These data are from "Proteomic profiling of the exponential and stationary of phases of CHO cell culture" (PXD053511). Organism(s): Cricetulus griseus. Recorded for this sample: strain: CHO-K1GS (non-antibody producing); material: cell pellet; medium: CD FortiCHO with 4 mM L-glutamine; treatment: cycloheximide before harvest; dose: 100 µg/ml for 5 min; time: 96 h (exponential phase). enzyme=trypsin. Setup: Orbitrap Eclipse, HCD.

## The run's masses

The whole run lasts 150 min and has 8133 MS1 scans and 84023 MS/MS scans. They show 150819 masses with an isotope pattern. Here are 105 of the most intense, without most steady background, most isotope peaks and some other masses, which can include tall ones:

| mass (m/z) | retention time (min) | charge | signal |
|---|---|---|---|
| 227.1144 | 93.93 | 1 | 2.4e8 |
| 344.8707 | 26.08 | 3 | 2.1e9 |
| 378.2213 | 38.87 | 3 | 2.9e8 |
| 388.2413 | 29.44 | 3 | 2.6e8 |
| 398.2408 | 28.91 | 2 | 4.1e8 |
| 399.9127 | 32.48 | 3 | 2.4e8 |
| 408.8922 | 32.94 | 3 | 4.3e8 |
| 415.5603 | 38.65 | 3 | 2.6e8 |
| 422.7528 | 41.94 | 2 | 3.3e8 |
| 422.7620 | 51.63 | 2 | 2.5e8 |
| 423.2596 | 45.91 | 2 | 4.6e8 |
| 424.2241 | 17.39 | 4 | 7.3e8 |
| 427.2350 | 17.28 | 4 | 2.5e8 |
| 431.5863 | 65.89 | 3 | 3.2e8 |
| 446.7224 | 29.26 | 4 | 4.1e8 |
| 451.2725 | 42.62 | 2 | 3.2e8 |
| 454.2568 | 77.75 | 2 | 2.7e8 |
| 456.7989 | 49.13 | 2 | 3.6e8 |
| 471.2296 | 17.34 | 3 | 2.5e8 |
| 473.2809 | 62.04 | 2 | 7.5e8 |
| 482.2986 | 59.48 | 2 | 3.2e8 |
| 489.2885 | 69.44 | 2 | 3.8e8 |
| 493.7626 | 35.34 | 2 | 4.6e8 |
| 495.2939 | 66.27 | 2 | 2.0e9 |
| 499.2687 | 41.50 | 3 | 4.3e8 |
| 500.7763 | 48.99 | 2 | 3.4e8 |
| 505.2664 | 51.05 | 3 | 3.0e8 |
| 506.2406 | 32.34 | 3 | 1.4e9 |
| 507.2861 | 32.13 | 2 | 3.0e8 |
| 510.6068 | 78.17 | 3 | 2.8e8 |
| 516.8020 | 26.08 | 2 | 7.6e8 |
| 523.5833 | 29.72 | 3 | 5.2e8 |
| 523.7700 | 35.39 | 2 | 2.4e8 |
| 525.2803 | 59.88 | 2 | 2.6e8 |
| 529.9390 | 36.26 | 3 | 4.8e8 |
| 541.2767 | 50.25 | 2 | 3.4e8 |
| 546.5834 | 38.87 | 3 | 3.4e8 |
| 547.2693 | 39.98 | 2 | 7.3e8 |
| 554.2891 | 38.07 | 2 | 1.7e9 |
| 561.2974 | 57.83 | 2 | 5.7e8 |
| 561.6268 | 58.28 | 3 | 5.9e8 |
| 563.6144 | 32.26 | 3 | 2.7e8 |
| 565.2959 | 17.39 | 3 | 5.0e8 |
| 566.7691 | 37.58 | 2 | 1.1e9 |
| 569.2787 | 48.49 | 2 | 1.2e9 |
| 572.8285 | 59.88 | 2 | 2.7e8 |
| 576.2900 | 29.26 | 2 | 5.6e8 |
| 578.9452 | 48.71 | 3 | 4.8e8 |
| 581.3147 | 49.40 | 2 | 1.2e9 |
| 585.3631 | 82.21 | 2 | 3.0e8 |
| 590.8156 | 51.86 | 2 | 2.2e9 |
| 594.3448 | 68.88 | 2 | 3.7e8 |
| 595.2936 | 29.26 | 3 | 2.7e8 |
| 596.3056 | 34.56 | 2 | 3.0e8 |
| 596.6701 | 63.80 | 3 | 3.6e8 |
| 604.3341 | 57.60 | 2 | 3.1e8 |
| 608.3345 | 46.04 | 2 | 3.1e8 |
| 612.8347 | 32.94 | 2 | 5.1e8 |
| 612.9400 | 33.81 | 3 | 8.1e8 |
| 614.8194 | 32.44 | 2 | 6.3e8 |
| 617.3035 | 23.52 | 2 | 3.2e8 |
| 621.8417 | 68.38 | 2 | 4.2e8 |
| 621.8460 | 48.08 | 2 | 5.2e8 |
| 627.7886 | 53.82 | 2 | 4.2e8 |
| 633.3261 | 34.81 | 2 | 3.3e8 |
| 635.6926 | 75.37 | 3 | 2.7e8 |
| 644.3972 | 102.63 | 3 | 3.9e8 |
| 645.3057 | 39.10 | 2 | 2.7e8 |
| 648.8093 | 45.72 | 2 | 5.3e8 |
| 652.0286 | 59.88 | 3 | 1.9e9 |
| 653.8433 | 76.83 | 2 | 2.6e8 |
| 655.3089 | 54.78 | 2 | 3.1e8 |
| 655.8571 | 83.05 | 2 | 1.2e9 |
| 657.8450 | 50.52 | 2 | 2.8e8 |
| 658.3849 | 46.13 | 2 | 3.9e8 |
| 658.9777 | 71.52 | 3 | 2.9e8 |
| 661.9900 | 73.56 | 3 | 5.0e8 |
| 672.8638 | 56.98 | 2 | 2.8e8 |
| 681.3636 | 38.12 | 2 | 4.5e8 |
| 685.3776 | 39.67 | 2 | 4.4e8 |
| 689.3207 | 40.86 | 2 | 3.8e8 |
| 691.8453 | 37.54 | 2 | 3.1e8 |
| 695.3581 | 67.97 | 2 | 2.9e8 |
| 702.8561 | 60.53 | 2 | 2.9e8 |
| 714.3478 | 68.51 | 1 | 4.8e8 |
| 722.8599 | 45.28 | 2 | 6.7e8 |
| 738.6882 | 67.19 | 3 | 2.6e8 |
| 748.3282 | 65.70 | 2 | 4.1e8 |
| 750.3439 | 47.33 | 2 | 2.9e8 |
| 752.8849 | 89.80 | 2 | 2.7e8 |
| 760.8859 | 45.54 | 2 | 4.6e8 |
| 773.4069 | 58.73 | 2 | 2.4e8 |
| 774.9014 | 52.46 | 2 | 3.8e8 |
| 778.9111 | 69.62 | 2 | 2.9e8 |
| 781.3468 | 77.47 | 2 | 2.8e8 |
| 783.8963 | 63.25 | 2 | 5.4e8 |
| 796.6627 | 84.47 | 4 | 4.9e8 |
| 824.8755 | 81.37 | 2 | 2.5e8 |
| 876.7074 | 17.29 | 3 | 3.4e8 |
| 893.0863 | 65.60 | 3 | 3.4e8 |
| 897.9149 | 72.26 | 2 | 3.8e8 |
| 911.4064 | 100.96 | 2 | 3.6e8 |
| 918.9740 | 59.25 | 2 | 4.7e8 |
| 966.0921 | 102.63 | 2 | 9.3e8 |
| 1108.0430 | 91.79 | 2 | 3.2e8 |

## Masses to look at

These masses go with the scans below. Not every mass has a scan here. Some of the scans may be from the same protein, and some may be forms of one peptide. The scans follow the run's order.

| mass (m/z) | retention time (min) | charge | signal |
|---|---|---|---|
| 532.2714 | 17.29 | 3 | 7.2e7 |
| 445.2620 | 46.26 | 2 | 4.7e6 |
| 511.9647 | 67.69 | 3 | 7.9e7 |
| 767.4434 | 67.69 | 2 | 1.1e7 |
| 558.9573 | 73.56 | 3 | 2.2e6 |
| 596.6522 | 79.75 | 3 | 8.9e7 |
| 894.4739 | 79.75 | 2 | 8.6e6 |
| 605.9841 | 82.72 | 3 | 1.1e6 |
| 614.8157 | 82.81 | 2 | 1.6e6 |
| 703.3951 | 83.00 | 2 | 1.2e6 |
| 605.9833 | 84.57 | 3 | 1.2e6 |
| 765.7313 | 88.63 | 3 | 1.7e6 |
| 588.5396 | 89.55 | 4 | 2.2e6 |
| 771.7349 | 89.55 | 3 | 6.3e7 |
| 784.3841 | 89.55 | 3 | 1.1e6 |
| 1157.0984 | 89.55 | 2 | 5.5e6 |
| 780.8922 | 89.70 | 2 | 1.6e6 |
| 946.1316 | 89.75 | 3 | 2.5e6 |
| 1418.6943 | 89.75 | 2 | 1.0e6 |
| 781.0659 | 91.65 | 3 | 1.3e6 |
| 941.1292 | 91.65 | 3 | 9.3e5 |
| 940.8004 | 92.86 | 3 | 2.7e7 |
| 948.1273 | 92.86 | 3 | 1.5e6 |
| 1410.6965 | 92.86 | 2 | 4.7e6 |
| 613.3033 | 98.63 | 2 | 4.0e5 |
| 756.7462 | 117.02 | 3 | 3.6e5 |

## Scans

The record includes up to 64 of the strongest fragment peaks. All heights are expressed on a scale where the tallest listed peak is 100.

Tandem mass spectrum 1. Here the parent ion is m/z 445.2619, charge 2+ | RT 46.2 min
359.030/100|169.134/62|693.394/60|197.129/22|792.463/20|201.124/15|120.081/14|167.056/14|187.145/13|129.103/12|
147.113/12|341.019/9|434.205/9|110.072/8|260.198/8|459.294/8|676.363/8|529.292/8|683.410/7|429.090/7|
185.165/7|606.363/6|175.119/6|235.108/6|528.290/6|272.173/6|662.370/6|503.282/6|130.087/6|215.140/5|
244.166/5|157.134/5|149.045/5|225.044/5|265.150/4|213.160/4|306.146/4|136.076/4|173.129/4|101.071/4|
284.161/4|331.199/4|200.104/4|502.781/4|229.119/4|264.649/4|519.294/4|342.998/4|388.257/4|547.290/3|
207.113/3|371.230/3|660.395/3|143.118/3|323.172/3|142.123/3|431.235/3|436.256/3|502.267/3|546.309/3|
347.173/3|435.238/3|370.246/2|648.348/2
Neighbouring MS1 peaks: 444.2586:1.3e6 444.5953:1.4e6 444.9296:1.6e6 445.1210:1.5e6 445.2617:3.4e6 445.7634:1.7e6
Fragment assignments: {"immonium Q": 101.071, "immonium F": 120.081, "y1-H2O": 129.103, "y1-NH3": 130.087, "y1": 147.113, "a2": 169.134, "b2": 197.129, "int AQ": 200.104, "int SF-CO": 207.113, "int SF": 235.108, "y2": 260.198, "b3": 284.161, "int SFA": 306.146, "int FAQ": 347.173, "y3-H2O": 370.246, "y3-NH3": 371.230, "y3": 388.257, "int SFAQ": 434.205, "parent-H2O++": 436.256, "y4": 459.294, "b5": 502.267, "y5": 606.363, "y6-NH3": 676.363, "y6": 693.394, "y7": 792.463}
Ranking:
* PVSFAQLK (99%)
From: Leucine-rich repeat-containing protein 59 (Lrrc59, A0A3L7HDV9)

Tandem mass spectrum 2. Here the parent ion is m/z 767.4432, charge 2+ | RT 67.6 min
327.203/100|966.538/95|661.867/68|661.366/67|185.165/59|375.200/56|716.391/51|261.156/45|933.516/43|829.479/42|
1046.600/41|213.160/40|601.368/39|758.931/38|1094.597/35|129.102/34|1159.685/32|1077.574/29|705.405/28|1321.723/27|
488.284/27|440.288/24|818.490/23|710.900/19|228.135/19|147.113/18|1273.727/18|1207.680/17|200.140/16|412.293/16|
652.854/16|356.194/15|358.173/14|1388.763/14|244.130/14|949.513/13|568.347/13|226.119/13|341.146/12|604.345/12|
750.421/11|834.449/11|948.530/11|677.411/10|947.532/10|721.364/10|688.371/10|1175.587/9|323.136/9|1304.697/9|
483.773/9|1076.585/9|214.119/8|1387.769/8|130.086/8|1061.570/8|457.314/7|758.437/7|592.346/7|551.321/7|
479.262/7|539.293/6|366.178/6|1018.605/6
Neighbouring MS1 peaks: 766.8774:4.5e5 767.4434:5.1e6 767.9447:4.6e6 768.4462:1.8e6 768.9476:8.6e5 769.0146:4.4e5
Fragment assignments: {"y1-H2O": 129.102, "y1-NH3": 130.086, "y1": 147.113, "a2": 185.165, "int NL-CO": 200.140, "b2": 213.160, "int VN": 214.119, "int NL": 228.135, "y2-NH3": 244.130, "y2": 261.156, "b3": 327.203, "int NLQ": 356.194, "y3-NH3": 358.173, "int HLD": 366.178, "y3": 375.200, "a4": 412.293, "b4": 440.288, "int HLDL": 479.262, "y8++": 483.773, "y4": 488.284, "y9-NH3++": 539.293, "b5-NH3": 551.321, "b5": 568.347, "y5": 601.368, "y10++": 604.345, "y11-NH3++": 652.854, "y11++": 661.366, "y11++ isotope": 661.867, "a6": 677.411, "b6": 705.405, "y12++": 710.900, "y6": 716.391, "parent-H2O++": 758.437, "parent-NH3++": 758.931, "b7": 818.490, "y7": 829.479, "b8": 933.516, "y8-H2O": 948.530, "y8-NH3": 949.513, "y8": 966.538, "a9": 1018.605, "b9": 1046.600, "y9-H2O": 1076.585, "y9-NH3": 1077.574, "y9": 1094.597, "b10": 1159.685, "y10": 1207.680, "b11": 1273.727, "y11-NH3": 1304.697, "y11": 1321.723, "b12": 1387.769}
Ranking:
* LVNLQHLDLLNNK (99%)
From: Leucine-rich repeat-containing protein 59 (Lrrc59, A0A3L7HDV9)

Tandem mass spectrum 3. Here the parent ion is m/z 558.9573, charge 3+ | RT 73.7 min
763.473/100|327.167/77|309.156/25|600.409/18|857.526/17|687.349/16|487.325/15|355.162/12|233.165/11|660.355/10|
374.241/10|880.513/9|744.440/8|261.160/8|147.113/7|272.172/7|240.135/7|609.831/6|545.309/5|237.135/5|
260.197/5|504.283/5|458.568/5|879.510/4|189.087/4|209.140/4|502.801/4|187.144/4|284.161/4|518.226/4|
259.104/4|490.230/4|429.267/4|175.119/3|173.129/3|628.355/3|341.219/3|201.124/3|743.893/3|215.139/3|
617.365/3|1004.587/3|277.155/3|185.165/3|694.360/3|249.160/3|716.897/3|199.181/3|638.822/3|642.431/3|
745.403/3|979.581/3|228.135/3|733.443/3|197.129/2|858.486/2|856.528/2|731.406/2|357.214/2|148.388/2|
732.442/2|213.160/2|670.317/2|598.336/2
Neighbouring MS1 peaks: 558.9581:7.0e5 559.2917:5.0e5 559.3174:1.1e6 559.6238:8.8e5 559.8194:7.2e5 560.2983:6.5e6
Fragment assignments: {"y1": 147.113, "b2": 189.087, "b3-H2O": 284.161, "y12+++": 458.568, "y11++": 638.822, "y12++": 687.349, "y13++": 743.893}
Ranking:
* STLPSDFC[Carbamidomethyl]GLTHLVK (55%)
* other (45%)
From: Leucine-rich repeat-containing protein 59 (Lrrc59, A0A3L7HDV9), if the peptide is right

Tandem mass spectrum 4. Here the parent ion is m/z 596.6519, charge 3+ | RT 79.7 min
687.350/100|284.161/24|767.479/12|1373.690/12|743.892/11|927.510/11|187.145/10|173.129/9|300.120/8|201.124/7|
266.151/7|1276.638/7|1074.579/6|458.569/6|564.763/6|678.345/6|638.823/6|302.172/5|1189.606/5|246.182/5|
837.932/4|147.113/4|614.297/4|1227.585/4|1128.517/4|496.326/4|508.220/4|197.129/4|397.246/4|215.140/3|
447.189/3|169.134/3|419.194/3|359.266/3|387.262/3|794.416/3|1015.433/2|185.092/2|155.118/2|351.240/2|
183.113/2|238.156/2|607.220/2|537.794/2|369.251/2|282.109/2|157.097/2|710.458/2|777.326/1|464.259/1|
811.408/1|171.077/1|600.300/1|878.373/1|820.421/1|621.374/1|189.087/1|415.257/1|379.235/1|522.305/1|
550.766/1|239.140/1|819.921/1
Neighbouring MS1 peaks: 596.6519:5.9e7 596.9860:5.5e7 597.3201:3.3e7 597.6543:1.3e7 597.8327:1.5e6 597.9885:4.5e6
Fragment assignments: {"y1": 147.113, "int PS-CO": 157.097, "int ST-H2O": 171.077, "a2": 173.129, "b2-H2O": 183.113, "int PS": 185.092, "int TL-CO": 187.145, "int ST": 189.087, "int TL-H2O": 197.129, "b2": 201.124, "int TL": 215.140, "y2": 246.182, "int PSD-H2O": 282.109, "b3-H2O": 284.161, "int PSD": 300.120, "b3": 302.172, "y3": 359.266, "a4": 387.262, "b4-H2O": 397.246, "b4": 415.257, "int PSDF": 447.189, "y8++": 464.259, "y4": 496.326, "y9++": 537.794, "int PSDFC[Carbamidomethyl]": 607.220, "y11++": 638.823, "y12-H2O++": 678.345, "y12++": 687.350, "y6": 710.458, "y13++": 743.892, "y7": 767.479, "y14++": 794.416, "y15++": 837.932, "y8": 927.510, "y9": 1074.579, "y10": 1189.606, "y11": 1276.638, "y12": 1373.690}
Ranking:
* LSTLPSDFC[Carbamidomethyl]GLTHLVK (99%)
From: Leucine-rich repeat-containing protein 59 (Lrrc59, A0A3L7HDV9)

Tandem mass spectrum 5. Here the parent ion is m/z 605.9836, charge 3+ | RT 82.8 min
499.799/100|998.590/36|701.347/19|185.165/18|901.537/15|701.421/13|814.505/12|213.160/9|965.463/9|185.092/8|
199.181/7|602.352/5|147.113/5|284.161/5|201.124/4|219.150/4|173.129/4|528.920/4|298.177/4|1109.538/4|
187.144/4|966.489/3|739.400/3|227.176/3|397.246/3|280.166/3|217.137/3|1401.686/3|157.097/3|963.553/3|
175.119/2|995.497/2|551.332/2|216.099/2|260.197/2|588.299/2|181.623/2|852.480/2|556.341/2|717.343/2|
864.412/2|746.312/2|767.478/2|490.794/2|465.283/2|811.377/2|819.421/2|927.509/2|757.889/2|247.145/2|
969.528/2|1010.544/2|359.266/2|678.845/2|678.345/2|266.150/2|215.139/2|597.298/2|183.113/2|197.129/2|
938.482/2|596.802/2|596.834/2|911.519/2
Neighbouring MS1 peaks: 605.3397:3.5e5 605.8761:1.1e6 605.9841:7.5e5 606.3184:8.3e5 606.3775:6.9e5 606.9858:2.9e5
Fragment assignments: {"y1": 147.113, "a2": 173.129, "b2-H2O": 183.113, "b2": 201.124, "b3-H2O": 284.161, "y3": 359.266, "b4-H2O": 397.246, "y12++": 701.347, "y13++": 757.889, "y7": 767.478, "y8": 927.509, "y12": 1401.686}
Ranking:
* LSTLPS[Formyl]DFC[Carbamidomethyl]GLTHLVK (35%)
* other (65%)
From: Leucine-rich repeat-containing protein 59 (Lrrc59, A0A3L7HDV9), if the peptide is right

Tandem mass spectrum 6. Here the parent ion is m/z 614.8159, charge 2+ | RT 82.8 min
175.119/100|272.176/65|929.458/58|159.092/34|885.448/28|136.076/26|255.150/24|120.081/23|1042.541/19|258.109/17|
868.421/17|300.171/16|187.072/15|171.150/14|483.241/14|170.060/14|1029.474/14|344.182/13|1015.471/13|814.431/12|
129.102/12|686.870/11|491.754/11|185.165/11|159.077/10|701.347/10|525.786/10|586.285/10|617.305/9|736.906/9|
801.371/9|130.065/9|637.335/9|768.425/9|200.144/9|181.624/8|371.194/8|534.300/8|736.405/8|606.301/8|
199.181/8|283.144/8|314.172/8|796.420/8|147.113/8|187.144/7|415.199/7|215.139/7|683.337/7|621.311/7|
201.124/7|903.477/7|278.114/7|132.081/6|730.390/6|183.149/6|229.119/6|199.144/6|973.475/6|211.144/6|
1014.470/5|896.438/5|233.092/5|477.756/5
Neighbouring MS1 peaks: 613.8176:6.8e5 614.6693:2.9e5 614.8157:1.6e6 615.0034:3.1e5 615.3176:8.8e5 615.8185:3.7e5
Fragment assignments: {"immonium W": 159.092, "y2-H2O": 229.119, "a2": 272.176, "b2": 300.171, "y3": 344.182, "b3": 415.199, "b8-NH3++": 483.241, "b8++": 491.754, "parent-NH3++": 606.301, "y6-H2O": 683.337, "y6": 701.347, "y7-H2O": 796.420, "y7": 814.431, "b7-NH3": 868.421, "b7": 885.448, "y8": 929.458, "y9": 1042.541}
Ranking:
* WLDLKDNPLD (99%)
From: Leucine-rich repeat-containing protein 59 (Lrrc59, A0A3L7HDV9)

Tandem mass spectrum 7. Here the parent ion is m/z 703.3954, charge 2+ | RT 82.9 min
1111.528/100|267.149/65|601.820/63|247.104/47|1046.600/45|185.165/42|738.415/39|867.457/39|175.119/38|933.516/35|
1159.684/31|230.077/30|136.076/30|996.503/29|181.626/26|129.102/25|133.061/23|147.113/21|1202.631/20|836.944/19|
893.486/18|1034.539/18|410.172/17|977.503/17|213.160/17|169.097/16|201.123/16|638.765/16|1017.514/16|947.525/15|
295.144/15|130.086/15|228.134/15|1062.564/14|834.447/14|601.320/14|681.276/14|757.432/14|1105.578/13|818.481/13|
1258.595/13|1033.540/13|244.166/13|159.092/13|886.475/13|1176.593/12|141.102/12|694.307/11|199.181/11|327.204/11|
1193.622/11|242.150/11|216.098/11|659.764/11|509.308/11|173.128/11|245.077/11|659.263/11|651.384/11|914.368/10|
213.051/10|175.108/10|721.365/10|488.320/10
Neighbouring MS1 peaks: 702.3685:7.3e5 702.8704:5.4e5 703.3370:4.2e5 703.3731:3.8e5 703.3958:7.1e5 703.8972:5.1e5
Against scan 2, the neutral mass is about 128.10 Da lighter. The peaks in common include that scan's b2, b3, b7, b8, b9 and b10. Moved by the same mass: that scan's y2 to 133.061 (y1 here), y3 to 247.104 (y2 here), y11 to 1193.622 (y10 here).
Fragment assignments: {"y1": 133.061, "a2": 185.165, "b2": 213.160, "y2-NH3": 230.077, "y2": 247.104, "b3": 327.204, "b7": 818.481, "b8": 933.516, "b9": 1046.600, "y9-NH3": 1062.564, "b10": 1159.684, "y10-NH3": 1176.593, "y10": 1193.622}
Ranking:
* LVNLQHLDLLNN (99%)
From: Leucine-rich repeat-containing protein 59 (Lrrc59, A0A3L7HDV9)

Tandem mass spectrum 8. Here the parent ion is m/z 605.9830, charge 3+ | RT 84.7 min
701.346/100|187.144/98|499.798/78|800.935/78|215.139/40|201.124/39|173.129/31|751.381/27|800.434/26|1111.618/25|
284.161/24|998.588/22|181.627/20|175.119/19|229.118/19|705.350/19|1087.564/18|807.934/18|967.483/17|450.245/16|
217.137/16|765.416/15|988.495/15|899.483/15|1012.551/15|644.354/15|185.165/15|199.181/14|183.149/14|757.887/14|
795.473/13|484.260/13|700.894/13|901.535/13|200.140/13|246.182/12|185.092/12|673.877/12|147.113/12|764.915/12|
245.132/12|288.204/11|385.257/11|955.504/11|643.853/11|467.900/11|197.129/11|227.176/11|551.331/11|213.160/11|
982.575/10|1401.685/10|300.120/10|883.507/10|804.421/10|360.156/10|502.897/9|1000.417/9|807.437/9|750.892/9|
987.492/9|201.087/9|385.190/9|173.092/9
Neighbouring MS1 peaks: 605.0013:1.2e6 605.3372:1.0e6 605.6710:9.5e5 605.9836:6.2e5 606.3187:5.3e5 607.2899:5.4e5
Fragment assignments: {"y1": 147.113, "a2": 173.129, "b2": 201.124, "y2": 246.182, "b3-H2O": 284.161, "int PSD": 300.120, "y12++": 701.346, "y13++": 757.887, "y7": 795.473, "y8": 955.504, "y12": 1401.685}
Ranking:
* LSTLPSDFC[Carbamidomethyl]GLT[Formyl]HLVK (35%)
* other (65%)
From: Leucine-rich repeat-containing protein 59 (Lrrc59, A0A3L7HDV9), if the peptide is right

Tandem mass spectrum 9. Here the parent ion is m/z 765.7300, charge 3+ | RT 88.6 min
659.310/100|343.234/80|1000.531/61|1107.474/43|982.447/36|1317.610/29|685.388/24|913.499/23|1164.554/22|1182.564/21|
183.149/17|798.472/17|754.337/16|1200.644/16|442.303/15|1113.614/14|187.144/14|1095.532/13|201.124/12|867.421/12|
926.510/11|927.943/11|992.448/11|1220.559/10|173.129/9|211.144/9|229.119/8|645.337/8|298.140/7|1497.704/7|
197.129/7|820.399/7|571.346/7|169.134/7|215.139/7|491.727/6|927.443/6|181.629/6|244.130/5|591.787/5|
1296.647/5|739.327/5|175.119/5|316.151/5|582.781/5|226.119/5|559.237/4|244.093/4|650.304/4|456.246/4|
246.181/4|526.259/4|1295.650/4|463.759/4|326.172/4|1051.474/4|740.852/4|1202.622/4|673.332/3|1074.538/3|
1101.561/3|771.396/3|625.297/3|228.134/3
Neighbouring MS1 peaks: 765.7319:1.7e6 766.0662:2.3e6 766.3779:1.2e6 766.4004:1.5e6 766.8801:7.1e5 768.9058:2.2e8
Fragment assignments: {"int VP-CO": 169.134, "int LS-CO": 173.129, "int VP": 197.129, "int LS": 201.124, "b2-H2O": 226.119, "int LN": 228.134, "int LD": 229.119, "int NE": 244.093, "b2": 244.130, "y2": 246.181, "int DLS-H2O": 298.140, "int DLS": 316.151, "int EVP": 326.172, "y3": 343.234, "y4": 442.303, "int LNEV": 456.246, "b9++": 491.727, "y5": 571.346, "b11-H2O++": 582.781, "b11++": 591.787, "b6": 625.297, "y6": 685.388, "b7": 754.337, "y7": 798.472, "b8": 867.421, "y8": 913.499, "b17++": 927.443, "b17++ isotope": 927.943, "b9": 982.447, "y9": 1000.531, "b10": 1095.532, "y10": 1113.614, "b11-H2O": 1164.554, "b11": 1182.564, "y11": 1200.644, "b12": 1295.650, "b12 isotope": 1296.647, "b14": 1497.704}
Ranking:
* DKLD[Dehydrated]GNELDLSLSDLNEVPVK (65%)
* D[Dehydrated]KLDGNELDLSLSDLNEVPVK (15%)
* other (20%)
From: Leucine-rich repeat-containing protein 59 (Lrrc59, A0A3L7HDV9)

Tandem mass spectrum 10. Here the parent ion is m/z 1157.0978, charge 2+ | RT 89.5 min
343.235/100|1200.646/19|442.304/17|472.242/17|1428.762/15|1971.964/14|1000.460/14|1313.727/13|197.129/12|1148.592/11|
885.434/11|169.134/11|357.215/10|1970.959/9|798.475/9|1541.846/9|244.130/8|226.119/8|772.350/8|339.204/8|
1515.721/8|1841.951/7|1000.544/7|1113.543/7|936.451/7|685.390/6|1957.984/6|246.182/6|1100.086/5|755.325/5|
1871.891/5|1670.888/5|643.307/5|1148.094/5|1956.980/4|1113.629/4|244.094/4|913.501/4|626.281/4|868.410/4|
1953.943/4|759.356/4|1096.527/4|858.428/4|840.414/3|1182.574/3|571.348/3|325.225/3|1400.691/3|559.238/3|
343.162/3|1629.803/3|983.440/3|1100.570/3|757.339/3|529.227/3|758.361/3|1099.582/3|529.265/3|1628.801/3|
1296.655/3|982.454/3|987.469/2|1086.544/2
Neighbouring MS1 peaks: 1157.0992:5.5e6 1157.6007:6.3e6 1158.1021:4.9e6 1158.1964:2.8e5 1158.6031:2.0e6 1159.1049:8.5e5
Fragment assignments: {"int VP-CO": 169.134, "int VP": 197.129, "b2-H2O": 226.119, "int NE": 244.094, "b2": 244.130, "y2": 246.182, "y3-H2O": 325.225, "b3-H2O": 339.204, "int DLN": 343.162, "y3": 343.235, "b3": 357.215, "y4": 442.304, "b4": 472.242, "b5": 529.265, "y5": 571.348, "b6-NH3": 626.281, "b6": 643.307, "y6": 685.390, "b7-NH3": 755.325, "b14++": 758.361, "b7": 772.350, "y7": 798.475, "b8-NH3": 868.410, "b8": 885.434, "y8": 913.501, "b17++": 936.451, "b9-H2O": 982.454, "b9-NH3": 983.440, "b9": 1000.460, "b10-NH3": 1096.527, "y20++": 1099.582, "y20++ isotope": 1100.086, "b10": 1113.543, "parent-H2O++": 1148.094, "parent-NH3++": 1148.592, "b11-H2O": 1182.574, "y11": 1200.646, "y12": 1313.727, "b13": 1400.691, "y13": 1428.762, "b14": 1515.721, "y14": 1541.846, "b15": 1628.801, "b15 isotope": 1629.803, "y15": 1670.888, "y17": 1841.951, "b17": 1871.891, "b18-NH3": 1953.943, "y18": 1956.980, "y18 isotope": 1957.984, "b18": 1970.959, "b18 isotope": 1971.964}
Ranking:
* DKLDGNELDLSLSDLNEVPVK (99%)
From: Leucine-rich repeat-containing protein 59 (Lrrc59, A0A3L7HDV9)

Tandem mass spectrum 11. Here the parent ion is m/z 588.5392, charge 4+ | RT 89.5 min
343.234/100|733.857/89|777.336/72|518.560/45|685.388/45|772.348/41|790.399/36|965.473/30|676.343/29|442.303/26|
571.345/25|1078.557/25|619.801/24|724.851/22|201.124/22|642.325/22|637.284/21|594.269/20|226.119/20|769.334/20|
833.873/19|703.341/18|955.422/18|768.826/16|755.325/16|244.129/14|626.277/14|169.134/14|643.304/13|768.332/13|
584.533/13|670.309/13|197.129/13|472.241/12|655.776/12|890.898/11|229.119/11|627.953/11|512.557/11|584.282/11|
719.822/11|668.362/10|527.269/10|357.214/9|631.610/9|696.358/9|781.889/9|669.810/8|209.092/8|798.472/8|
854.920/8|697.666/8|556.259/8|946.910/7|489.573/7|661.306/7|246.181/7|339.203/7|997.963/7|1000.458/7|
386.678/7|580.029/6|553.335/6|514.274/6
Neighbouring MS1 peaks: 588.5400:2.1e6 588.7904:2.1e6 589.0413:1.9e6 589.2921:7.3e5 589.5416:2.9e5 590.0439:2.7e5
Against scan 10, this peptide measures about 37.95 Da heavier. Recurring here: that scan's b7, b9, y2, y3, y4, y5, y6 and y7. Moved by the same mass, divided by the ion's charge: scan 10's b14++ to 777.336, b17++ to 955.422.
Fragment assignments: {"int VP-CO": 169.134, "int VP": 197.129, "int LS": 201.124, "b2-H2O": 226.119, "int LD": 229.119, "b2": 244.129, "y2": 246.181, "b3-H2O": 339.203, "y3": 343.234, "b3": 357.214, "b7++": 386.678, "y4": 442.303, "b4": 472.241, "y5-H2O": 553.335, "y5": 571.345, "parent-NH3++++": 584.282, "parent-NH3++++ isotope": 584.533, "y11++": 619.801, "b6-NH3": 626.277, "b6": 643.304, "y6-NH3": 668.362, "y12++": 676.343, "y6": 685.388, "y13-H2O++": 724.851, "y13++": 733.857, "b7-NH3": 755.325, "b14-H2O++": 768.332, "b14-NH3++": 768.826, "b14-NH3++ isotope": 769.334, "b7": 772.348, "b14++": 777.336, "y14-NH3++": 781.889, "y14++": 790.399, "y7": 798.472, "b15++": 833.873, "y15++": 854.920, "b16++": 890.898, "b17-NH3++": 946.910, "b17++": 955.422, "y18++": 997.963, "b9": 1000.458}
Ranking:
* DKLDGNELDLSLSDLNEVPVK + a calcium ion in place of two protons (+37.947 Da) (site open) (90%)
From: Leucine-rich repeat-containing protein 59 (Lrrc59, A0A3L7HDV9)

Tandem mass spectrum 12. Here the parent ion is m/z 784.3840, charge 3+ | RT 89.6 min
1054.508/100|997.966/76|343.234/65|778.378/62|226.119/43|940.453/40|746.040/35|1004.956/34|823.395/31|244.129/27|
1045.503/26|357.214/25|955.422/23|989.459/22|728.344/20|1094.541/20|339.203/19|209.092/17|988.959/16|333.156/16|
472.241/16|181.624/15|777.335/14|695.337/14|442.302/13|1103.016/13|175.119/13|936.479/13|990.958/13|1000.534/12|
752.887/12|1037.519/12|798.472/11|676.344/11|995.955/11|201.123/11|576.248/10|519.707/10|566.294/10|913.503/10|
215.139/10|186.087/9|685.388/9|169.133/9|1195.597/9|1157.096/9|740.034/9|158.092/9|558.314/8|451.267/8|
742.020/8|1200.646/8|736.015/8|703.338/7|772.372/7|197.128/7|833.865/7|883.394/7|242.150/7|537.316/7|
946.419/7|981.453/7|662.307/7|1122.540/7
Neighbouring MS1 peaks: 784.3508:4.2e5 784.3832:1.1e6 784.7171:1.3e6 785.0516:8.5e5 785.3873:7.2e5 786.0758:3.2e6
Same neutral mass as scan 11, in a different charge state and at about the same time. A modification may sit on another residue here, which would move the fragments between the two sites. Shared peaks include scan 11's b4, b14++, b17++, y3, y4, y6, y7 and y18++.
Fragment assignments: {"int VP-CO": 169.133, "int VP": 197.128, "int LS": 201.123, "b2-H2O": 226.119, "b2": 244.129, "b3-H2O": 339.203, "y3": 343.234, "b3": 357.214, "y4": 442.302, "b4": 472.241, "b9++": 519.707, "b10++": 576.248, "y6": 685.388, "y19+++": 703.338, "y20+++": 746.040, "b14++": 777.335, "parent-H2O+++": 778.378, "y7": 798.472, "y8": 913.503, "y17++": 940.453, "b17-H2O++": 946.419, "b17++": 955.422, "y18-H2O++": 988.959, "y18-NH3++": 989.459, "b18-H2O++": 995.955, "y18++": 997.966, "y9": 1000.534, "b18++": 1004.956, "y19-H2O++": 1045.503, "y19++": 1054.508, "b20++": 1103.016, "y11": 1200.646}
Ranking:
* DKLDGNELDLSLSDLNEVPVK plus a calcium ion in place of two protons (+37.947 Da), site not determined (90%)
From: Leucine-rich repeat-containing protein 59 (Lrrc59, A0A3L7HDV9)

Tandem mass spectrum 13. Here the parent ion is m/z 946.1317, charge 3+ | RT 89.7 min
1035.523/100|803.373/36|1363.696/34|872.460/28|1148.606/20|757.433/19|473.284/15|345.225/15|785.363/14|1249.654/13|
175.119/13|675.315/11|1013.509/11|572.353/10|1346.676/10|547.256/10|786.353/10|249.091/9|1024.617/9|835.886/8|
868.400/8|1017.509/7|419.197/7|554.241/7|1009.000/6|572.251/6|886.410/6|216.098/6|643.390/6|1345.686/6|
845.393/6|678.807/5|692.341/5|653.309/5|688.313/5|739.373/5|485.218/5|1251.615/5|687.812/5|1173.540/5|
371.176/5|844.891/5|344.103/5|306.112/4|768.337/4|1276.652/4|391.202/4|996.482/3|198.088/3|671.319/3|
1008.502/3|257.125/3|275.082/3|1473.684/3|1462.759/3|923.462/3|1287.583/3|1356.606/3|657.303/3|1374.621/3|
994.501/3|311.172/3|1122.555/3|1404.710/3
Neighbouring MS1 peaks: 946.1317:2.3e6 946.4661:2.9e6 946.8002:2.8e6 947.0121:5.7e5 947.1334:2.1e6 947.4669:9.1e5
Fragment assignments: {"y1": 175.119, "int NT-H2O": 198.088, "int NT": 216.098, "b2": 249.091, "int QQ": 257.125, "int C[Carbamidomethyl]N": 275.082, "b3": 306.112, "y3": 345.225, "int PLC[Carbamidomethyl]": 371.176, "a4": 391.202, "b4": 419.197, "y4": 473.284, "int PLC[Carbamidomethyl]N": 485.218, "b5": 547.256, "int PLC[Carbamidomethyl]NS": 572.251, "y5": 572.353, "y6": 643.390, "b6-H2O": 657.303, "int PLC[Carbamidomethyl]NSV": 671.319, "b6": 675.315, "b7-CH4SO": 739.373, "y7": 757.433, "b7-H2O": 785.363, "b7-NH3": 786.353, "b7": 803.373, "y8": 872.460, "b9-NH3": 996.482, "y18-H2O++": 1008.502, "y18-NH3++": 1009.000, "b9": 1013.509, "y18++": 1017.509, "y9": 1035.523, "y10": 1148.606, "b10": 1173.540, "y11": 1249.654, "b11": 1287.583, "y12-H2O": 1345.686, "y12-NH3": 1346.676, "b12-H2O": 1356.606, "y12": 1363.696, "b12": 1374.621, "y13": 1462.759, "b13": 1473.684}
Ranking:
* M[Oxidation]TGLQQQPLC[Carbamidomethyl]NSVNTIYDNAVQGLR (99%)
From: Leucine-rich repeat-containing protein 59 (Lrrc59, A0A3L7HDV9)

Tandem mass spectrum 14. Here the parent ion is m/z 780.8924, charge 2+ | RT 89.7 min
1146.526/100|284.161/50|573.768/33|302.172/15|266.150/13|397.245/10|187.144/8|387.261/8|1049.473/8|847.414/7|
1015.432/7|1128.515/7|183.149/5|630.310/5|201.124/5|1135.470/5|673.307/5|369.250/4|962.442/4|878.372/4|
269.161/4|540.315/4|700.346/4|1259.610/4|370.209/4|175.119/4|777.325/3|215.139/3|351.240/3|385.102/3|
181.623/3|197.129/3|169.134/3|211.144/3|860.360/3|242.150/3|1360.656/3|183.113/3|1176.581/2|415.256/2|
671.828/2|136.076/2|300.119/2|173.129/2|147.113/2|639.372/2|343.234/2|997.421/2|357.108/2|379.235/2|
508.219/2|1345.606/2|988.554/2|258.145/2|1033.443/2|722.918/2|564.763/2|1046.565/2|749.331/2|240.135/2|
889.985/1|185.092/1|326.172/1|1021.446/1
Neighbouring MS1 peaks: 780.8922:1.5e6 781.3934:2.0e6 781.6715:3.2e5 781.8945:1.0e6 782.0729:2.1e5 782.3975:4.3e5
Relative to scan 4, this peptide measures about 227.16 Da lighter. Recurring here: scan 4's b2, b3 and b4. Moved by the same mass: scan 4's y4 to 269.161 (y2 here), y7 to 540.315 (y5 here), y8 to 700.346 (y6 here), y9 to 847.414 (y7 here), y10 to 962.442 (y8 here).
Fragment assignments: {"a2": 173.129, "b2-H2O": 183.113, "int LP-CO": 183.149, "int PS": 185.092, "int TL-CO": 187.144, "int TL-H2O": 197.129, "b2": 201.124, "int LP": 211.144, "int TL": 215.139, "y2": 269.161, "b3-H2O": 284.161, "int PSD": 300.119, "b3": 302.172, "y3": 370.209, "a4": 387.261, "b4-H2O": 397.245, "b4": 415.256, "y5": 540.315, "y10-H2O++": 564.763, "y10++": 573.768, "y11++": 630.310, "y12-H2O++": 671.828, "y6": 700.346, "y7": 847.414, "y8": 962.442, "y9": 1049.473, "y10-H2O": 1128.515, "y10": 1146.526, "y11": 1259.610, "y12": 1360.656}
Ranking:
* LSTLPSDFC[Carbamidomethyl]GLTHL (99%)
From: Leucine-rich repeat-containing protein 59 (Lrrc59, A0A3L7HDV9)

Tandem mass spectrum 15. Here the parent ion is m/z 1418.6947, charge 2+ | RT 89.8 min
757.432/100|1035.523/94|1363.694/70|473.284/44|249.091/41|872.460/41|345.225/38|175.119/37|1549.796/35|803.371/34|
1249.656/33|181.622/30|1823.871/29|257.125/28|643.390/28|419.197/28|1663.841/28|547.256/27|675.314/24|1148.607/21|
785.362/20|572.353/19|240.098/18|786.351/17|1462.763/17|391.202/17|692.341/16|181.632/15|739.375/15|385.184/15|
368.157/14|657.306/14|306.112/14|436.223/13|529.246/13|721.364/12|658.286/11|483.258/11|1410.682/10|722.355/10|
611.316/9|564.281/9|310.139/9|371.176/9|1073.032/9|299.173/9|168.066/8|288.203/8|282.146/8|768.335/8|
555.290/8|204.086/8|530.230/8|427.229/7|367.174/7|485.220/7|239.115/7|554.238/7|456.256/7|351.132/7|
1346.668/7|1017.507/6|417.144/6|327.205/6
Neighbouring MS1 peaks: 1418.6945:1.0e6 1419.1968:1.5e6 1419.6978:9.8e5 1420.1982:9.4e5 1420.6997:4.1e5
The same neutral mass as scan 13, at another charge and at about the same time. Shared peaks include scan 13's y7, y8, y9, y10, y11, y12, y13 and y18++.
Fragment assignments: {"y1": 175.119, "b2": 249.091, "int QQ": 257.125, "y2": 288.203, "int GLQ": 299.173, "b3": 306.112, "y3": 345.225, "int PLC[Carbamidomethyl]": 371.176, "int QQQ": 385.184, "a4": 391.202, "b4": 419.197, "int GLQQ": 427.229, "y4-NH3": 456.256, "y4": 473.284, "b5-CH4SO": 483.258, "int PLC[Carbamidomethyl]N": 485.220, "b5-H2O": 529.246, "b5-NH3": 530.230, "b5": 547.256, "y5": 572.353, "b6-CH4SO": 611.316, "y6": 643.390, "b6-H2O": 657.306, "b6-NH3": 658.286, "b6": 675.314, "b7-CH4SO": 739.375, "y7": 757.432, "b7-H2O": 785.362, "b7-NH3": 786.351, "b7": 803.371, "y8": 872.460, "y18++": 1017.507, "y9": 1035.523, "y19-NH3++": 1073.032, "y10": 1148.607, "y11": 1249.656, "y12-NH3": 1346.668, "y12": 1363.694, "y13": 1462.763, "y14": 1549.796, "y15": 1663.841, "y16": 1823.871}
Ranking:
* M[Oxidation]TGLQQQPLC[Carbamidomethyl]NSVNTIYDNAVQGLR (99%)
From: Leucine-rich repeat-containing protein 59 (Lrrc59, A0A3L7HDV9)

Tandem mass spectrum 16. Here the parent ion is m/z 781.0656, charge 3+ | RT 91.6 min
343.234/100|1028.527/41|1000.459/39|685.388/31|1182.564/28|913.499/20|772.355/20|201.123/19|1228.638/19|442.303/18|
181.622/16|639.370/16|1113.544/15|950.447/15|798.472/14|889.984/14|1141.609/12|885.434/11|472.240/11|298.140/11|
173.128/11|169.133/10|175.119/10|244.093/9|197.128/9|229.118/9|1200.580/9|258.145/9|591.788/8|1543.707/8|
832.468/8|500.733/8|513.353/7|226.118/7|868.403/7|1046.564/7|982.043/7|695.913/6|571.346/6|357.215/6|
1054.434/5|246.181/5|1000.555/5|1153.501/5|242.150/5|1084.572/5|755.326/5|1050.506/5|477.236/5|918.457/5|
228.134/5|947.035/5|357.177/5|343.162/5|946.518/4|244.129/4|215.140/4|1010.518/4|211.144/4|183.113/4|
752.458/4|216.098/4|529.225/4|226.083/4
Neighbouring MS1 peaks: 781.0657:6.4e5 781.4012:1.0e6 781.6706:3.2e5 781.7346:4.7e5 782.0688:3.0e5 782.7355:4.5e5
Compared with scan 10, the neutral mass is about 27.99 Da heavier. The peaks in common include scan 10's b10, y2, y3, y4, y5, y6, y7 and y8. Shifted by that mass, divided by the ion's charge: that scan's b14 to 1543.707, b17++ to 950.447, y11 to 1228.638.
Fragment assignments: {"int VP-CO": 169.133, "int LS-CO": 173.128, "int LS-H2O": 183.113, "int VP": 197.128, "int LS": 201.123, "int NE-CO": 216.098, "int NE-H2O": 226.083, "b2-H2O": 226.118, "int LN": 228.134, "int LD": 229.118, "int NE": 244.093, "b2": 244.129, "y2": 246.181, "int DLN": 343.162, "y3": 343.234, "int NEL": 357.177, "b3": 357.215, "y4": 442.303, "b4": 472.240, "b9++": 500.733, "y5": 571.346, "b11-H2O++": 591.788, "y6": 685.388, "b7-NH3": 755.326, "b7": 772.355, "y7": 798.472, "b8-NH3": 868.403, "b8": 885.434, "y8": 913.499, "b17++": 950.447, "b9": 1000.459, "y9-H2O": 1010.518, "y9": 1028.527, "b10": 1113.544, "y10": 1141.609, "b11-H2O": 1182.564, "b11": 1200.580, "y11": 1228.638, "b14": 1543.707}
Ranking:
* DKLDGNELDLSLS[Formyl]DLNEVPVK (90%)
From: Leucine-rich repeat-containing protein 59 (Lrrc59, A0A3L7HDV9)

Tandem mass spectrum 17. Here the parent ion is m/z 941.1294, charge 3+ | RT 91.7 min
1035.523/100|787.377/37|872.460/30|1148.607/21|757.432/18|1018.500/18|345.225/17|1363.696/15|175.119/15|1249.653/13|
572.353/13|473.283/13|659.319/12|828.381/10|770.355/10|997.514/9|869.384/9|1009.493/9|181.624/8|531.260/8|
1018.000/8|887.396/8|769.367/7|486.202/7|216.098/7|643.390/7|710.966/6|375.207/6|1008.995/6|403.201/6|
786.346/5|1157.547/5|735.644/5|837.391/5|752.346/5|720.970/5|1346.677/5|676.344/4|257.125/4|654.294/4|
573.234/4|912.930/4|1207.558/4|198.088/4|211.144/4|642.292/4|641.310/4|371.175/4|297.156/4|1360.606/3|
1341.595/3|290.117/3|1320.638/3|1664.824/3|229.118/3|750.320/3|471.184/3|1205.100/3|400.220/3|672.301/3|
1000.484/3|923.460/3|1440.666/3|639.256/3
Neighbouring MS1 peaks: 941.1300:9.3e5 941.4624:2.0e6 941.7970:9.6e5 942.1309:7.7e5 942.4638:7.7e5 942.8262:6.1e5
Relative to scan 13, the neutral mass is about 15.01 Da lighter. The peaks in common include scan 13's y5, y6, y7, y8, y9, y10, y11 and y12.
Fragment assignments: {"y1": 175.119, "int NT-H2O": 198.088, "int PL": 211.144, "int NT": 216.098, "int QQ": 257.125, "b3": 290.117, "y3": 345.225, "int PLC[Carbamidomethyl]": 371.175, "a4": 375.207, "int TGLQ": 400.220, "b4": 403.201, "y4": 473.283, "int PLC[Carbamidomethyl]N[Deamidated]": 486.202, "b5": 531.260, "y5": 572.353, "int PLC[Carbamidomethyl]N[Deamidated]S": 573.234, "b6-H2O": 641.310, "b6-NH3": 642.292, "y6": 643.390, "b6": 659.319, "int PLC[Carbamidomethyl]N[Deamidated]SV": 672.301, "y7": 757.432, "b7-H2O": 769.367, "b7-NH3": 770.355, "b7": 787.377, "y8": 872.460, "y16++": 912.930, "b9": 997.514, "y18-H2O++": 1008.995, "y18-NH3++": 1009.493, "y18++": 1018.000, "y9-NH3": 1018.500, "y9": 1035.523, "y10": 1148.607, "b10": 1157.547, "y11": 1249.653, "b12-H2O": 1341.595, "y12-NH3": 1346.677, "y12": 1363.696, "b13-H2O": 1440.666, "y15": 1664.824}
Ranking:
* MTGLQQQPLC[Carbamidomethyl]N[Deamidated]SVNTIYDNAVQGLR (95%)
From: Leucine-rich repeat-containing protein 59 (Lrrc59, A0A3L7HDV9)

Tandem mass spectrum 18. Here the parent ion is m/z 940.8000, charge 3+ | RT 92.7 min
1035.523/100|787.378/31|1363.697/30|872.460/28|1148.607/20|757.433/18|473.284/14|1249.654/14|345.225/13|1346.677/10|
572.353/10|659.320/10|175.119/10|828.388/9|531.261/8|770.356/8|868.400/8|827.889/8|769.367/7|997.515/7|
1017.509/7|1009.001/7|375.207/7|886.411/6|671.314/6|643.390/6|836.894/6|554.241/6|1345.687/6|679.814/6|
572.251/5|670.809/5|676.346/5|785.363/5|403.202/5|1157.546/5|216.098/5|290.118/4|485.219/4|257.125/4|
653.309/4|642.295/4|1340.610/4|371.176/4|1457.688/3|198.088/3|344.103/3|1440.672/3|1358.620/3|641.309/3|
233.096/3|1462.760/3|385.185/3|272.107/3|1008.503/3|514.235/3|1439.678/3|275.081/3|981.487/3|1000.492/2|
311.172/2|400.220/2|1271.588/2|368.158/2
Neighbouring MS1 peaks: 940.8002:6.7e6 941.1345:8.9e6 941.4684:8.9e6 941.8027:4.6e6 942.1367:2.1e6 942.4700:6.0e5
Relative to scan 17, this peptide measures about 0.99 Da lighter. Recurring here: scan 17's y5, y6, y7, y8, y9, y10, y11 and y12. Moved by the same mass, divided by the ion's charge: that scan's y18++ to 1017.509.
Fragment assignments: {"y1": 175.119, "int NT-H2O": 198.088, "int NT": 216.098, "b2": 233.096, "int QQ": 257.125, "b3-H2O": 272.107, "int C[Carbamidomethyl]N": 275.081, "b3": 290.118, "y3": 345.225, "int PLC[Carbamidomethyl]": 371.176, "a4": 375.207, "int QQQ": 385.185, "int TGLQ": 400.220, "b4": 403.202, "y4": 473.284, "int PLC[Carbamidomethyl]N": 485.219, "b5-NH3": 514.235, "b5": 531.261, "int PLC[Carbamidomethyl]NS": 572.251, "y5": 572.353, "b6-H2O": 641.309, "b6-NH3": 642.295, "y6": 643.390, "b6": 659.320, "y7": 757.433, "b7-H2O": 769.367, "b7-NH3": 770.356, "b7": 787.378, "y8": 872.460, "b9": 997.515, "y18-H2O++": 1008.503, "y18-NH3++": 1009.001, "y18++": 1017.509, "y9": 1035.523, "y10": 1148.607, "b10": 1157.546, "y11": 1249.654, "b11": 1271.588, "b12-H2O": 1340.610, "y12-H2O": 1345.687, "y12-NH3": 1346.677, "b12": 1358.620, "y12": 1363.697, "b13-H2O": 1439.678, "b13-NH3": 1440.672, "b13": 1457.688, "y13": 1462.760}
Ranking:
* MTGLQQQPLC[Carbamidomethyl]NSVNTIYDNAVQGLR (99%)
From: Leucine-rich repeat-containing protein 59 (Lrrc59, A0A3L7HDV9)

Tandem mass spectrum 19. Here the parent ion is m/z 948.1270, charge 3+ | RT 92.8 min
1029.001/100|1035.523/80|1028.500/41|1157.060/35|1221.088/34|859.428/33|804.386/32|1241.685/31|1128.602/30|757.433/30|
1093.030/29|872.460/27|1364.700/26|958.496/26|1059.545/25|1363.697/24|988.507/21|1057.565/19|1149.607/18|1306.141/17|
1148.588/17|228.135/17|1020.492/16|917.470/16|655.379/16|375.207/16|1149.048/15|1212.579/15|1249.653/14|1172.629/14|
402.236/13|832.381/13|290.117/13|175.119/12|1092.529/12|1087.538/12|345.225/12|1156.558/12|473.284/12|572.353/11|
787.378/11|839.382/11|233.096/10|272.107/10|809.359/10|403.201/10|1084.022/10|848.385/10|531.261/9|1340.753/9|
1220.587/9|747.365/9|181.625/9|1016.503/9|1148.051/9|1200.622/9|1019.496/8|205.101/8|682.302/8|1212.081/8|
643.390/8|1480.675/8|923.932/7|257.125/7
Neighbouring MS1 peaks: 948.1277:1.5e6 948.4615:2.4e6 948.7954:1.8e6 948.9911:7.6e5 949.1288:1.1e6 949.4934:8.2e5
Fragment assignments: none made
Ranking: none found

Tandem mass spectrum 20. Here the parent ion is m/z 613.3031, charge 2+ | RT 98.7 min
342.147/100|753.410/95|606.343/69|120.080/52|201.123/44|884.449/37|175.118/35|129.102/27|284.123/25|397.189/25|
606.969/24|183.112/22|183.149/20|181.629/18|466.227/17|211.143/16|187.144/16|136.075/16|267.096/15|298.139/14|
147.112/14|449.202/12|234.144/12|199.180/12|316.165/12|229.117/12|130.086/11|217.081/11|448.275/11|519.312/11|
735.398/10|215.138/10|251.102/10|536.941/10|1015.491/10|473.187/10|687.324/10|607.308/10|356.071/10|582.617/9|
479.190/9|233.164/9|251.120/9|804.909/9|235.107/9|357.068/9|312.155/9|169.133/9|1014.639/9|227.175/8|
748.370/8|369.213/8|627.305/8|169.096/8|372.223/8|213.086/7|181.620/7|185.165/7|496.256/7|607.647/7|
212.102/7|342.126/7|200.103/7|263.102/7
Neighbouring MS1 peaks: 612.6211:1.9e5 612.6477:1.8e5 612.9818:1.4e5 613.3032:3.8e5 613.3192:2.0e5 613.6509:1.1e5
Fragment assignments: {"immonium F": 120.080, "y1-H2O": 129.102, "y1-NH3": 130.086, "y1": 147.112, "a2": 183.112, "int TL-CO": 187.144, "int LS": 201.123, "int TL": 215.138, "y2": 234.144, "int FS": 235.107, "b3": 342.147, "y4": 448.275, "b4": 473.187, "y5": 519.312, "y6": 606.343, "y7-H2O": 735.398, "y7": 753.410, "y8": 884.449, "y9": 1015.491}
Ranking:
* [Gln->pyro-Glu]-QVMMFSATLSK (99%)
From: RNA helicase (Ddx39b, A0A9J7EX36)

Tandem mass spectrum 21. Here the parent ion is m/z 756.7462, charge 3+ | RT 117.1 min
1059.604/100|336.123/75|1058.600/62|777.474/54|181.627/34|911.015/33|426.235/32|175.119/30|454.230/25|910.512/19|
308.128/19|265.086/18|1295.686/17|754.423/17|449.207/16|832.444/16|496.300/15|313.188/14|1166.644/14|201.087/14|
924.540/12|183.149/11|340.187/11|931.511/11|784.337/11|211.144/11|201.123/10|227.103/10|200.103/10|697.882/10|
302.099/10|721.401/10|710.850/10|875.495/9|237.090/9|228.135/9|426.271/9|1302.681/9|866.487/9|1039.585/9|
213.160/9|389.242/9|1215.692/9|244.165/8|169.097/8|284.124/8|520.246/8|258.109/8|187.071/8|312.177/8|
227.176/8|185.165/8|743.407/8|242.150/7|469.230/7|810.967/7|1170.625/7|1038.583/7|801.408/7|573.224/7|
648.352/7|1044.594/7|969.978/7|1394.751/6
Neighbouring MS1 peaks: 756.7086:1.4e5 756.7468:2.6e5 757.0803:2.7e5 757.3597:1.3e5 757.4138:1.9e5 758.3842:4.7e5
Fragment assignments: {"y1": 175.119, "a2": 237.090, "b2": 265.086, "a3": 308.128, "y2": 312.177, "int LAQ": 313.188, "b3": 336.123, "y7++": 389.242, "int LAQL": 426.271, "b4": 449.207, "y4": 496.300, "b5": 520.246, "y11++": 648.352, "y12++": 697.882, "y13++": 754.423, "y7": 777.474, "y14++": 810.967, "y15-NH3++": 866.487, "y16++": 910.512, "y16++ isotope": 911.015, "y8": 924.540, "y9": 1038.583, "y9 isotope": 1039.585, "y10": 1166.644, "y11": 1295.686, "y12": 1394.751}
Ranking:
* C[Trioxidation]IALAQLLVEQNFPAIAIHR (85%)
* other (15%)
From: RNA helicase (Ddx39b, A0A9J7EX36)

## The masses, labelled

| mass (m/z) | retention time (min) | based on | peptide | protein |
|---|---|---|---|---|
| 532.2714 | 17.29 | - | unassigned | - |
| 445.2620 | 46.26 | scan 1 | PVSFAQLK | Lrrc59 |
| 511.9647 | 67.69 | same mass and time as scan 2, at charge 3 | LVNLQHLDLLNNK | Lrrc59 |
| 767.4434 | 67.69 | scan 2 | LVNLQHLDLLNNK | Lrrc59 |
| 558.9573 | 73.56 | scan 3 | STLPSDFC[Carbamidomethyl]GLTHLVK (uncertain) | Lrrc59, if the peptide is right |
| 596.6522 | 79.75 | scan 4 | LSTLPSDFC[Carbamidomethyl]GLTHLVK | Lrrc59 |
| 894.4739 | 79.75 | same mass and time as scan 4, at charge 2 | LSTLPSDFC[Carbamidomethyl]GLTHLVK | Lrrc59 |
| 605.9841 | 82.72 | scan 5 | LSTLPS[Formyl]DFC[Carbamidomethyl]GLTHLVK (only a guess) | Lrrc59, if the peptide is right |
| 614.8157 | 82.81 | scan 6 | WLDLKDNPLD | Lrrc59 |
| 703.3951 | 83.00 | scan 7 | LVNLQHLDLLNN | Lrrc59 |
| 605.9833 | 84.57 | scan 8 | LSTLPSDFC[Carbamidomethyl]GLT[Formyl]HLVK (only a guess) | Lrrc59, if the peptide is right |
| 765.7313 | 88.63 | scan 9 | DKLD[Dehydrated]GNELDLSLSDLNEVPVK (site uncertain) | Lrrc59 |
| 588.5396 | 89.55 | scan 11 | DKLDGNELDLSLSDLNEVPVK + a calcium ion in place of two protons (+37.947 Da) (site open) | Lrrc59 |
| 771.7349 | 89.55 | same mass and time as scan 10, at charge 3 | DKLDGNELDLSLSDLNEVPVK | Lrrc59 |
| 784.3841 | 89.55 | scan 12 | DKLDGNELDLSLSDLNEVPVK, carrying a calcium ion in place of two protons (+37.947 Da) at an undetermined site | Lrrc59 |
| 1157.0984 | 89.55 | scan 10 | DKLDGNELDLSLSDLNEVPVK | Lrrc59 |
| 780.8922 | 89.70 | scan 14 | LSTLPSDFC[Carbamidomethyl]GLTHL | Lrrc59 |
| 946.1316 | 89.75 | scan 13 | M[Oxidation]TGLQQQPLC[Carbamidomethyl]NSVNTIYDNAVQGLR | Lrrc59 |
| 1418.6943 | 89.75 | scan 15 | M[Oxidation]TGLQQQPLC[Carbamidomethyl]NSVNTIYDNAVQGLR | Lrrc59 |
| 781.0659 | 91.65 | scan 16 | DKLDGNELDLSLS[Formyl]DLNEVPVK | Lrrc59 |
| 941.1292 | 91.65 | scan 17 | MTGLQQQPLC[Carbamidomethyl]N[Deamidated]SVNTIYDNAVQGLR | Lrrc59 |
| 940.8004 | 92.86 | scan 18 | MTGLQQQPLC[Carbamidomethyl]NSVNTIYDNAVQGLR | Lrrc59 |
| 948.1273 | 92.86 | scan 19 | unassigned | - |
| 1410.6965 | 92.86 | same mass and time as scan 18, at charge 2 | MTGLQQQPLC[Carbamidomethyl]NSVNTIYDNAVQGLR | Lrrc59 |
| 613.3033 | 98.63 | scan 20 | [Gln->pyro-Glu]-QVMMFSATLSK | Ddx39b |
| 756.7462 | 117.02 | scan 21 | C[Trioxidation]IALAQLLVEQNFPAIAIHR | Ddx39b |

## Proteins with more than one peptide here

- Scans 1, 2, 4, 6, 7, 9, 10, 11, 12, 13, 14, 15, 16, 17 and 18: 8 peptides of Leucine-rich repeat-containing protein 59 (Lrrc59, A0A3L7HDV9). These scans cover residues 13-33, 51-66, 84-96, 101-108, 112-121 and 268-292 of its 307 residues. Scans 3, 5 and 8 may belong here too.
- Scans 20 and 21: 2 peptides of RNA helicase (Ddx39b, A0A9J7EX36). These scans cover residues 223-233 and 300-319 of its 428 residues.